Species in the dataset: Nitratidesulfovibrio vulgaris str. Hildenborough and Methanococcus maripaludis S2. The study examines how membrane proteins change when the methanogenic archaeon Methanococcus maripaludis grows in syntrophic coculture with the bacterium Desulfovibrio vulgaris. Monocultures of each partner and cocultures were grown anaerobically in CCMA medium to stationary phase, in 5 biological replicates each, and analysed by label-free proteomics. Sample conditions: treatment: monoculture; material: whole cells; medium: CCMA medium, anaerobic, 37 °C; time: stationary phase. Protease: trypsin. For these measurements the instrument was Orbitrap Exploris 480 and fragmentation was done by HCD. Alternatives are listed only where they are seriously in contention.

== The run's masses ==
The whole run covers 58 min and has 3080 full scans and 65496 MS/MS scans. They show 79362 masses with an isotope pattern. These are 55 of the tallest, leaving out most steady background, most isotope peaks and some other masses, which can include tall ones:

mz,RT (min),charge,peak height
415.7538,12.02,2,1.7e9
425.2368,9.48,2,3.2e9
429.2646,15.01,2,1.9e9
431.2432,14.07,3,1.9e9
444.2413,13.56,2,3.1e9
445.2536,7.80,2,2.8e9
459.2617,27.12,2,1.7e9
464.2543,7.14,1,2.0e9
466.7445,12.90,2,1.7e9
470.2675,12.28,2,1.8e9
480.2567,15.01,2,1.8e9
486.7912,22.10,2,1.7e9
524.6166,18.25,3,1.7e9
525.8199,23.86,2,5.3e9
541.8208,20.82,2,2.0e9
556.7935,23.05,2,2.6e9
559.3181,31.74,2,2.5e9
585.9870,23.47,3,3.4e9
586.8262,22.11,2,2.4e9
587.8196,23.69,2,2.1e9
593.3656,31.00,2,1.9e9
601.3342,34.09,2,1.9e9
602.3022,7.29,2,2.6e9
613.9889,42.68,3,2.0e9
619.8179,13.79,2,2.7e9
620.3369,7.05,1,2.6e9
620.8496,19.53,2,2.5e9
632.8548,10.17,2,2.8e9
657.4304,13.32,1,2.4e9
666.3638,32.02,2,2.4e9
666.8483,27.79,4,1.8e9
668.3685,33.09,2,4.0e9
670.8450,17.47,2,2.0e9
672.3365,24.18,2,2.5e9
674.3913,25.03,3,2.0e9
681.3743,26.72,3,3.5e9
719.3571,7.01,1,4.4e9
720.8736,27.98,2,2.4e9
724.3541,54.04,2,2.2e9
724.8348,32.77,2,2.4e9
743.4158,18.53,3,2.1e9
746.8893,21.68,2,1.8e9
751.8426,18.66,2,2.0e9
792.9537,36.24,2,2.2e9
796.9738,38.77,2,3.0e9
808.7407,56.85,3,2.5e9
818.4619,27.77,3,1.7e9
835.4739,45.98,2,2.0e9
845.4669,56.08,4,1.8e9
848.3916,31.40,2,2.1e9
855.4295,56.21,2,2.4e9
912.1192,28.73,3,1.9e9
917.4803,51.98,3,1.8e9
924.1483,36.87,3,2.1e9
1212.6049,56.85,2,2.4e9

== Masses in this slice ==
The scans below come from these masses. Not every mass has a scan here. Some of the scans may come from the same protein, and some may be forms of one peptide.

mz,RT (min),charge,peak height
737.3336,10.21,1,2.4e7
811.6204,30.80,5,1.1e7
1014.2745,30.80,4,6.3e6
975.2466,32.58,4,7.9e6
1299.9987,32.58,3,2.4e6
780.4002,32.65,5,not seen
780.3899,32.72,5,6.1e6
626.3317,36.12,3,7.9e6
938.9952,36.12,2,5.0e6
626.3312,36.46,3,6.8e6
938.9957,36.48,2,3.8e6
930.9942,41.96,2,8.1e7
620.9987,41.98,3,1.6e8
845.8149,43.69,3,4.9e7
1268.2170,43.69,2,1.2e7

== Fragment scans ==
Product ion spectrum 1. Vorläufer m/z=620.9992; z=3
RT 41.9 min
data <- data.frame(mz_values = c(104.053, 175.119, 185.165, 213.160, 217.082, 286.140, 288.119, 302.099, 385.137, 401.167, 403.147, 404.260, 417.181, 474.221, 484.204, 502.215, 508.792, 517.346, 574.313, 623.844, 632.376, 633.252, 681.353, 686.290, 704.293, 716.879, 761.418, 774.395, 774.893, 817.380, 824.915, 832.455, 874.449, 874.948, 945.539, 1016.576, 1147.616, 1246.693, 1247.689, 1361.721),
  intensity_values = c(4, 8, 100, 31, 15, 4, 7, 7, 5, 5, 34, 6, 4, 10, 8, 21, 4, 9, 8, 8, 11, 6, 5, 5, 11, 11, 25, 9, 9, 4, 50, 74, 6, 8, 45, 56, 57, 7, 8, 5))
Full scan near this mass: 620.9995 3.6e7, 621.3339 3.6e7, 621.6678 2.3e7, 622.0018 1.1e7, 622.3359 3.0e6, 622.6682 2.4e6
Best match: IVTDADVMAIAEDITKR (99%)
From: 2-isopropylmalate synthase (leuA, Q6LYC8)
Fragment annotation: imm. M at 104.053 | y1 at 175.119 | a2 at 185.165 | b2 at 213.160 | internal TD at 217.082 | internal ADV at 286.140 | internal TDA at 288.119 | internal DAD at 302.099 | internal DADV at 401.167 | internal TDAD at 403.147 | y3 at 404.260 | internal ADVM at 417.181 | y9++ at 508.792 | y4 at 517.346 | y10++ at 574.313 | y11++ at 623.844 | y5 at 632.376 | y13++ at 716.879 | y6 at 761.418 | y14++ at 774.395 | y14++ iso1 at 774.893 | y15++ at 824.915 | y7 at 832.455 | y16++ at 874.449 | y16++ iso1 at 874.948 | y8 at 945.539 | y9 at 1016.576 | y10 at 1147.616 | y11 at 1246.693 | y11 iso1 at 1247.689 | y12 at 1361.721

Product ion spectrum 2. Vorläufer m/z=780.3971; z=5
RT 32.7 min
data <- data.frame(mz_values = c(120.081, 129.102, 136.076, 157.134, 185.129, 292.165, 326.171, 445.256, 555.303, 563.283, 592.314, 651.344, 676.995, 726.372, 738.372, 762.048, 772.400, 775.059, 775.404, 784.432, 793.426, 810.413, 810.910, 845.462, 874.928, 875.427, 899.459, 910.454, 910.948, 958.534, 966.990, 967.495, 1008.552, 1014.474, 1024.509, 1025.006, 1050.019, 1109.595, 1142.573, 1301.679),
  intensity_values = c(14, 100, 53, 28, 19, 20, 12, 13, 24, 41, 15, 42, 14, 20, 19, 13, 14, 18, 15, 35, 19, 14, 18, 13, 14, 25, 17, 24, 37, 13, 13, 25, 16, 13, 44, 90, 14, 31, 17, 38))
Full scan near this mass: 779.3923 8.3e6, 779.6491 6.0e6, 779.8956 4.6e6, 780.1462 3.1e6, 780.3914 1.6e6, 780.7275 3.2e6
Best match: AIVGENSFAHESGIHAHGVLANALTYEPIDPEIVGNR (60%)
From: 2-isopropylmalate synthase (leuA, Q6LYC8), if the peptide is right
Fragment annotation: imm. F at 120.081 | imm. Y at 136.076 | a2 at 157.134 | b2 at 185.129 | internal PID at 326.171 | y4 at 445.256 | y10++ at 555.303 | y7 at 784.432 | y8 at 899.459 | y10 at 1109.595

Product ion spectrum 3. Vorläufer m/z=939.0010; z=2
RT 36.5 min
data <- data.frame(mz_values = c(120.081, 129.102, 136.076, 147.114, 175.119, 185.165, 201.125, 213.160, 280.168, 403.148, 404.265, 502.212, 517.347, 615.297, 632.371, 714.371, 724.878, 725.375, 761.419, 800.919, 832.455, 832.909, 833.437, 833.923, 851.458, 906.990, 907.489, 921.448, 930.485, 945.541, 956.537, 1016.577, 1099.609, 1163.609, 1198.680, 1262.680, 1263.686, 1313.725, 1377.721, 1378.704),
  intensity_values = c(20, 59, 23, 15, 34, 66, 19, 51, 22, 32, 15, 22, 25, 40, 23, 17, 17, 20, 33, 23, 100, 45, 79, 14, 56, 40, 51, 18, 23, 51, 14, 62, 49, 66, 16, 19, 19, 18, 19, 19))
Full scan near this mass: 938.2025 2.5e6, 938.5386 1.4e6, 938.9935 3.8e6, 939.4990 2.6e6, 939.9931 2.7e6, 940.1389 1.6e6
Compared with scan 1, this peptide measures about 16.01 Da heavier. Recurring here: scan 1's y1, y3, y4, y5, y6, y7, y8 and y9. Shifted by that mass, divided by the ion's charge: that scan's y10 to 1163.609, y11 to 1262.680, y12 to 1377.721, y13++ to 724.878, y15++ to 832.909.
Best match: IVTDADVM[+15.9949]AIAEDITKR (90%)
From: 2-isopropylmalate synthase (leuA, Q6LYC8)
Fragment annotation: y1 at 175.119 | a2 at 185.165 | internal VT at 201.125 | b2 at 213.160 | internal TDAD at 403.148 | y3 at 404.265 | y4 at 517.347 | b6 at 615.297 | y5 at 632.371 | b7 at 714.371 | y13++ at 724.878 | y13++ iso1 at 725.375 | y6 at 761.419 | y15-CH4SO++ at 800.919 | y7 at 832.455 | y15++ at 832.909 | precursor-CH4SO++ at 906.990 | precursor-CH4SO++ iso1 at 907.489 | precursor-NH3++ at 930.485 | y8 at 945.541 | y9 at 1016.577 | y10-CH4SO at 1099.609 | y10 at 1163.609 | y11-CH4SO at 1198.680 | y11 at 1262.680 | y11 iso1 at 1263.686 | y12 at 1377.721

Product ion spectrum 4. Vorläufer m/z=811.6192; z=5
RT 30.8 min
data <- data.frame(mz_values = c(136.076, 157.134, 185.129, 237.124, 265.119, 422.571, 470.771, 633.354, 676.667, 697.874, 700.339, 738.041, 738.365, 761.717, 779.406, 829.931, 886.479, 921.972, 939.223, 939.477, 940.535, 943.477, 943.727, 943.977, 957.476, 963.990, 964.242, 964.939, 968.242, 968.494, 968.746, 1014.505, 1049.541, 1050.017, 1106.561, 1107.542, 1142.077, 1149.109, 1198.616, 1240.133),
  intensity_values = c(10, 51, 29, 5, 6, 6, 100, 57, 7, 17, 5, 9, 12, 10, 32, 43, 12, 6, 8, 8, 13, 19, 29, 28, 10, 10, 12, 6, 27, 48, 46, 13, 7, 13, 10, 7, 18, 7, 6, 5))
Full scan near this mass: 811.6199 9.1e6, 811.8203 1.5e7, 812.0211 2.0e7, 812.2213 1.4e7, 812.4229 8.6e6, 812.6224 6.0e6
Best match: AIVGENSFAHESGIHAHGVLANALTYEPIDPEIVGNRR (90%)
From: 2-isopropylmalate synthase (leuA, Q6LYC8)
Fragment annotation: imm. Y at 136.076 | a2 at 157.134 | b2 at 185.129 | internal TY-CO at 237.124 | internal TY at 265.119 | y11+++ at 422.571 | y8++ at 470.771 | y11++ at 633.354 | y12++ at 697.874 | b22+++ at 738.041 | b23+++ at 761.717 | y13++ at 779.406 | y14++ at 829.931 | y15++ at 886.479 | y8 at 940.535 | b19++ at 957.476 | b21++ at 1049.541 | b22++ at 1106.561 | b23++ at 1142.077 | y21++ at 1149.109 | b24++ at 1198.616 | b25-H2O++ at 1240.133

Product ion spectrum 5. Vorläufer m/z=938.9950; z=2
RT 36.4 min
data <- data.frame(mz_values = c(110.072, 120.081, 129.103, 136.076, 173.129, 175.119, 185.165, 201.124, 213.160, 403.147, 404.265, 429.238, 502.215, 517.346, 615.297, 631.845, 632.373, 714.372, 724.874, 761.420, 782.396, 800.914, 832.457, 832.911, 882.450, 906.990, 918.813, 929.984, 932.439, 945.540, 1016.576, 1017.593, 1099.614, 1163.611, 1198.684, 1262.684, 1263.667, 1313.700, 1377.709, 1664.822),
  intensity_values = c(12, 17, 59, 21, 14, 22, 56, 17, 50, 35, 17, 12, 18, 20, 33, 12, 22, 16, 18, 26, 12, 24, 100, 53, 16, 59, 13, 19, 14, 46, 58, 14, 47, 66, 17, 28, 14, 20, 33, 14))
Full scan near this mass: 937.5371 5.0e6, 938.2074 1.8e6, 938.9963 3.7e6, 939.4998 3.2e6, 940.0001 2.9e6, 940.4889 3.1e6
The same precursor as scan 3 and at about the same time. The peaks in common include scan 3's y7, y8, y9, y10, y11, y12, y13++ and y15++.
Best match: IVTDADVM[+15.9949]AIAEDITKR (99%)
From: 2-isopropylmalate synthase (leuA, Q6LYC8)
Fragment annotation: internal VT-CO at 173.129 | y1 at 175.119 | a2 at 185.165 | internal VT at 201.124 | b2 at 213.160 | internal TDAD at 403.147 | y3 at 404.265 | b4 at 429.238 | y4 at 517.346 | b6 at 615.297 | y11++ at 631.845 | y5 at 632.373 | b7 at 714.372 | y13++ at 724.874 | y6 at 761.420 | y14++ at 782.396 | y15-CH4SO++ at 800.914 | y7 at 832.457 | y15++ at 832.911 | y16++ at 882.450 | precursor-CH4SO++ at 906.990 | precursor-H2O++ at 929.984 | b9 at 932.439 | y8 at 945.540 | y9 at 1016.576 | y10-CH4SO at 1099.614 | y10 at 1163.611 | y11-CH4SO at 1198.684 | y11 at 1262.684 | y12 at 1377.709 | y15 at 1664.822

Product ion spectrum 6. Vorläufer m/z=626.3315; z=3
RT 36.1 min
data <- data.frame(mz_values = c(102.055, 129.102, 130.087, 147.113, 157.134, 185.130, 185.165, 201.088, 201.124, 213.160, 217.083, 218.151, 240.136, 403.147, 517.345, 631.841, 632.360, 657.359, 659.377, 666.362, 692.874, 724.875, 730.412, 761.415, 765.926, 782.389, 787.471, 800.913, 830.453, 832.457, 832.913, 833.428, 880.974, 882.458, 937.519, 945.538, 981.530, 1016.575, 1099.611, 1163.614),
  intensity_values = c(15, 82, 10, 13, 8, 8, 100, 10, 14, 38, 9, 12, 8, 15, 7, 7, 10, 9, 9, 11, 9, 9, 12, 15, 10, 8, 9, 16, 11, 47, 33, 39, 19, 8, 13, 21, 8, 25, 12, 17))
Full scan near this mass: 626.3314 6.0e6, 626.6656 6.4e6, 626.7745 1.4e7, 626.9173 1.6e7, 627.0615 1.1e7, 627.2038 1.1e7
The same neutral mass as scan 5, at another charge and at about the same time. The peaks in common include that scan's y7, y8, y9, y10, y11++, y13++, y14++ and y15++.
Best match: IVTDADVM[+15.9949]AIAEDITKR (99%)
From: 2-isopropylmalate synthase (leuA, Q6LYC8)
Fragment annotation: imm. E at 102.055 | internal AI-CO at 157.134 | internal AI at 185.130 | a2 at 185.165 | internal AE at 201.088 | internal VT at 201.124 | b2 at 213.160 | internal TD at 217.083 | internal TDAD at 403.147 | y4 at 517.345 | y11++ at 631.841 | y13-CH4SO++ at 692.874 | y13++ at 724.875 | y6 at 761.415 | y14++ at 782.389 | y15-CH4SO++ at 800.913 | y7 at 832.457 | y15++ at 832.913 | y8 at 945.538 | b10-CH4SO at 981.530 | y9 at 1016.575 | y10-CH4SO at 1099.611 | y10 at 1163.614

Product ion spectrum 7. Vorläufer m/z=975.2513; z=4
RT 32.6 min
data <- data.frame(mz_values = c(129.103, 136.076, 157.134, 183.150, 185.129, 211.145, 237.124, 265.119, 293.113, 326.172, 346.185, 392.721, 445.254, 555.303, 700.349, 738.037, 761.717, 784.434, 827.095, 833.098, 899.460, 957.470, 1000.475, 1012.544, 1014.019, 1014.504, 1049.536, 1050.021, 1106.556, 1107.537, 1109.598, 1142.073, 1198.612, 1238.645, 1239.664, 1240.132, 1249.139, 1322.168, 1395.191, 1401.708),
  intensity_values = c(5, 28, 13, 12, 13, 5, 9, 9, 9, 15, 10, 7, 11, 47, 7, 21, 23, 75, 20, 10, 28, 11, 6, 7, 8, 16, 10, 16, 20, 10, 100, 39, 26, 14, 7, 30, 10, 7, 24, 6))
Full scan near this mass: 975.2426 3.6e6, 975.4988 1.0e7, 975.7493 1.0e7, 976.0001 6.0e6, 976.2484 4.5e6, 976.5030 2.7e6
Relative to scan 4, this peptide measures about 156.08 Da lighter. Recurring here: that scan's b2, b19++, b21++, b22++, b22+++, b23++, b23+++ and b24++. Shifted by that mass, divided by the ion's charge: that scan's y8 to 784.434 (y7 here), y8++ to 392.721 (y7++ here), y11++ to 555.303 (y10++ here).
Best match: AIVGENSFAHESGIHAHGVLANALTYEPIDPEIVGNR (90%)
From: 2-isopropylmalate synthase (leuA, Q6LYC8)
Fragment annotation: imm. Y at 136.076 | a2 at 157.134 | internal PI-CO at 183.150 | b2 at 185.129 | internal PI at 211.145 | internal TY-CO at 237.124 | internal TY at 265.119 | internal YE at 293.113 | internal PID at 326.172 | y3 at 346.185 | y7++ at 392.721 | y4 at 445.254 | y10++ at 555.303 | b22+++ at 738.037 | b23+++ at 761.717 | y7 at 784.434 | b25+++ at 833.098 | y8 at 899.460 | b19++ at 957.470 | y9 at 1012.544 | b20++ at 1014.019 | b21++ at 1049.536 | b22++ at 1106.556 | y10 at 1109.598 | b23++ at 1142.073 | b24++ at 1198.612 | y11 at 1238.645 | b25-H2O++ at 1240.132 | b25++ at 1249.139 | b26-NH3++ at 1322.168 | b27++ at 1395.191 | y12 at 1401.708

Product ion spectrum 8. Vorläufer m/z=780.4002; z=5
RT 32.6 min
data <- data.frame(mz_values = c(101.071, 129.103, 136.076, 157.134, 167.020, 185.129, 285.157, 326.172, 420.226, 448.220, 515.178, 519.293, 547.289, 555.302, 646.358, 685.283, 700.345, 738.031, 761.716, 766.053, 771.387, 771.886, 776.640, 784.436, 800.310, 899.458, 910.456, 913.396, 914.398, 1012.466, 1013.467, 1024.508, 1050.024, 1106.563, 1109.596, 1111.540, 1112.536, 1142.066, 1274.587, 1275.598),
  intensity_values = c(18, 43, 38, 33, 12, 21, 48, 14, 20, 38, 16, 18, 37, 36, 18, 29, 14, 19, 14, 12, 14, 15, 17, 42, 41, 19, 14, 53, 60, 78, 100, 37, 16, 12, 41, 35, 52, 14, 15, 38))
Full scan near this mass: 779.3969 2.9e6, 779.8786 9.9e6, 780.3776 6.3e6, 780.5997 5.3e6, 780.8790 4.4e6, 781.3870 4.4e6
Same neutral mass as scan 7, at another charge and at about the same time. The peaks in common include that scan's b2, b22+++, b23++, b23+++, y7, y8, y10 and y10++.
Best match: AIVGENSFAHESGIHAHGVLANALTYEPIDPEIVGNR (60%)
From: 2-isopropylmalate synthase (leuA, Q6LYC8), if the peptide is right
Fragment annotation: imm. Y at 136.076 | a2 at 157.134 | b2 at 185.129 | internal PID at 326.172 | y10++ at 555.302 | b22+++ at 738.031 | b23+++ at 761.716 | y7 at 784.436 | y8 at 899.458 | y10 at 1109.596 | b23++ at 1142.066

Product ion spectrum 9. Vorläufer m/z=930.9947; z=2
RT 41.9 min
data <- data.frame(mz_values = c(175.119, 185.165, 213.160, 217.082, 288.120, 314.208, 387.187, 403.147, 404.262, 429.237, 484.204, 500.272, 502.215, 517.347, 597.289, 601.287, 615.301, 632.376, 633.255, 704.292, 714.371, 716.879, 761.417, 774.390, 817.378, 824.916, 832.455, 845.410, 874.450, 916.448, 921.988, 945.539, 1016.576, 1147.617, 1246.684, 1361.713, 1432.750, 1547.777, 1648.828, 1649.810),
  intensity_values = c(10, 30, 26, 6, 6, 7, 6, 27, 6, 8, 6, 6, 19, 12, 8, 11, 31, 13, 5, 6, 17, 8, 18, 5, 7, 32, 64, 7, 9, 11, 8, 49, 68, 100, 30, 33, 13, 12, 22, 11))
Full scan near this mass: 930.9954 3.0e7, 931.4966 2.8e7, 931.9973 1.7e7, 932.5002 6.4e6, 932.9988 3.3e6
The same neutral mass as scan 1, at another charge and at about the same time. Shared peaks include scan 1's y9, y10, y11, y12, y13++, y14++, y15++ and y16++.
Best match: IVTDADVMAIAEDITKR (99%)
From: 2-isopropylmalate synthase (leuA, Q6LYC8)
Fragment annotation: y1 at 175.119 | a2 at 185.165 | b2 at 213.160 | internal TD at 217.082 | internal TDA at 288.120 | b3 at 314.208 | internal VTDA at 387.187 | internal TDAD at 403.147 | y3 at 404.262 | b4 at 429.237 | b5 at 500.272 | y4 at 517.347 | b6-H2O at 597.289 | b6 at 615.301 | y5 at 632.376 | b7 at 714.371 | y13++ at 716.879 | y6 at 761.417 | y14++ at 774.390 | y15++ at 824.916 | y7 at 832.455 | b8 at 845.410 | y16++ at 874.450 | b9 at 916.448 | precursor-H2O++ at 921.988 | y8 at 945.539 | y9 at 1016.576 | y10 at 1147.617 | y11 at 1246.684 | y12 at 1361.713 | y13 at 1432.750 | y14 at 1547.777 | y15 at 1648.828

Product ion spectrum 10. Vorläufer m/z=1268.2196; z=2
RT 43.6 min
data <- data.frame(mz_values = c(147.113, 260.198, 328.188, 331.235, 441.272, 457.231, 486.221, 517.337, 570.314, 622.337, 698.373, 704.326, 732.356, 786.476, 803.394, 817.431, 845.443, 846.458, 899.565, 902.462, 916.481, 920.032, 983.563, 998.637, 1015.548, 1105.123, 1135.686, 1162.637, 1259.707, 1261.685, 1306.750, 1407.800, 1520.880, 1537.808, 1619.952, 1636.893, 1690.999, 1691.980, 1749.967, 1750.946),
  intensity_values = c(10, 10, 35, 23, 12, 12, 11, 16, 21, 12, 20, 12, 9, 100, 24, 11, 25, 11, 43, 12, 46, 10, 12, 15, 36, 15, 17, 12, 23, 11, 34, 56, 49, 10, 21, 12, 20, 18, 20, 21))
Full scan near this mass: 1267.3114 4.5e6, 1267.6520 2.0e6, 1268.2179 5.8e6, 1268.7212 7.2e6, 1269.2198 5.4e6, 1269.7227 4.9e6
Best match: IVDLEQFAVITGNHVLPTASVALK (99%)
From: 2-isopropylmalate synthase (leuA, Q6LYC8)
Fragment annotation: y1 at 147.113 | y2 at 260.198 | b3 at 328.188 | y3 at 331.235 | b4 at 441.272 | internal VDLE at 457.231 | internal DLEQ at 486.221 | y5 at 517.337 | b5 at 570.314 | b6 at 698.373 | y8 at 786.476 | b7 at 845.443 | y9 at 899.565 | b8 at 916.481 | y19++ at 983.563 | y10 at 998.637 | b9 at 1015.548 | y11 at 1135.686 | precursor-NH3++ at 1259.707 | y13 at 1306.750 | y14 at 1407.800 | y15 at 1520.880 | b14 at 1537.808 | y16 at 1619.952 | y17 at 1690.999 | b16 at 1749.967

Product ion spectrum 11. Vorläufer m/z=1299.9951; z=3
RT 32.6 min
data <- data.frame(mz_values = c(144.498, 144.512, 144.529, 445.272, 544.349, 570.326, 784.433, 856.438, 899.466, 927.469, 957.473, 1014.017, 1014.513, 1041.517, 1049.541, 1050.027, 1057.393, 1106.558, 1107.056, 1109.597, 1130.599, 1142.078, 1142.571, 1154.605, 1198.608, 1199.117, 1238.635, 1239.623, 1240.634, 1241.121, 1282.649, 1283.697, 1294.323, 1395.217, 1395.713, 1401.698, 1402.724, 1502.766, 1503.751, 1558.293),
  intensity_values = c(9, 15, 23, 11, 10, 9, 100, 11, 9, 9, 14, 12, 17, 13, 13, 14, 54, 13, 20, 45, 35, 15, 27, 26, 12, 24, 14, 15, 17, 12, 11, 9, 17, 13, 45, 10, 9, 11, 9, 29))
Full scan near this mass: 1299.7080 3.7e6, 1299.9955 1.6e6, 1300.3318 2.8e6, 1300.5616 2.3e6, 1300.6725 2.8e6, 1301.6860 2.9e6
Same neutral mass as scan 7, at another charge and at about the same time. Recurring here: scan 7's b23++, b24++, b27++, y7, y8, y10, y11 and y12.
Best match: AIVGENSFAHESGIHAHGVLANALTYEPIDPEIVGNR (90%)
From: 2-isopropylmalate synthase (leuA, Q6LYC8)
Fragment annotation: y7 at 784.433 | y8 at 899.466 | y17-H2O++ at 927.469 | b19++ at 957.473 | b20++ at 1014.017 | b20++ iso1 at 1014.513 | b21++ at 1049.541 | b22++ at 1106.558 | b22++ iso1 at 1107.056 | y10 at 1109.597 | y21-H2O++ at 1130.599 | b23++ at 1142.078 | b23++ iso1 at 1142.571 | b24++ at 1198.608 | b24++ iso1 at 1199.117 | y11 at 1238.635 | b25-NH3++ at 1240.634 | precursor-NH3+++ at 1294.323 | b27++ at 1395.217 | y12 at 1401.698 | y13 at 1502.766

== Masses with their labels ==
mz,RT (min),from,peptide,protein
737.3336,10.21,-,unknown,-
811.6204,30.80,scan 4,AIVGENSFAHESGIHAHGVLANALTYEPIDPEIVGNRR,leuA
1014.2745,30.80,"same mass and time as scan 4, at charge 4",AIVGENSFAHESGIHAHGVLANALTYEPIDPEIVGNRR,leuA
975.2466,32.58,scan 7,AIVGENSFAHESGIHAHGVLANALTYEPIDPEIVGNR,leuA
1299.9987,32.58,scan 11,AIVGENSFAHESGIHAHGVLANALTYEPIDPEIVGNR,leuA
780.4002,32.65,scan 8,AIVGENSFAHESGIHAHGVLANALTYEPIDPEIVGNR (uncertain),"leuA, if the peptide is right"
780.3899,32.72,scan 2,AIVGENSFAHESGIHAHGVLANALTYEPIDPEIVGNR (uncertain),"leuA, if the peptide is right"
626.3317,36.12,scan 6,IVTDADVM[+15.9949]AIAEDITKR,leuA
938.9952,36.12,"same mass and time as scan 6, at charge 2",IVTDADVM[+15.9949]AIAEDITKR,leuA
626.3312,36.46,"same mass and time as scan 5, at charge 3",IVTDADVM[+15.9949]AIAEDITKR,leuA
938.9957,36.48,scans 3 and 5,IVTDADVM[+15.9949]AIAEDITKR,leuA
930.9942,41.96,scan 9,IVTDADVMAIAEDITKR,leuA
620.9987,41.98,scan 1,IVTDADVMAIAEDITKR,leuA
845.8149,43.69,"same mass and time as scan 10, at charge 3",IVDLEQFAVITGNHVLPTASVALK,leuA
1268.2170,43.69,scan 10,IVDLEQFAVITGNHVLPTASVALK,leuA

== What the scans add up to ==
- Scans 1, 3, 4, 5, 6, 7, 9, 10 and 11: 4 peptides of 2-isopropylmalate synthase (leuA, Q6LYC8). These scans cover residues 294-331, 380-396 and 403-426 of its 514 residues. Scans 2 and 8 may belong here too.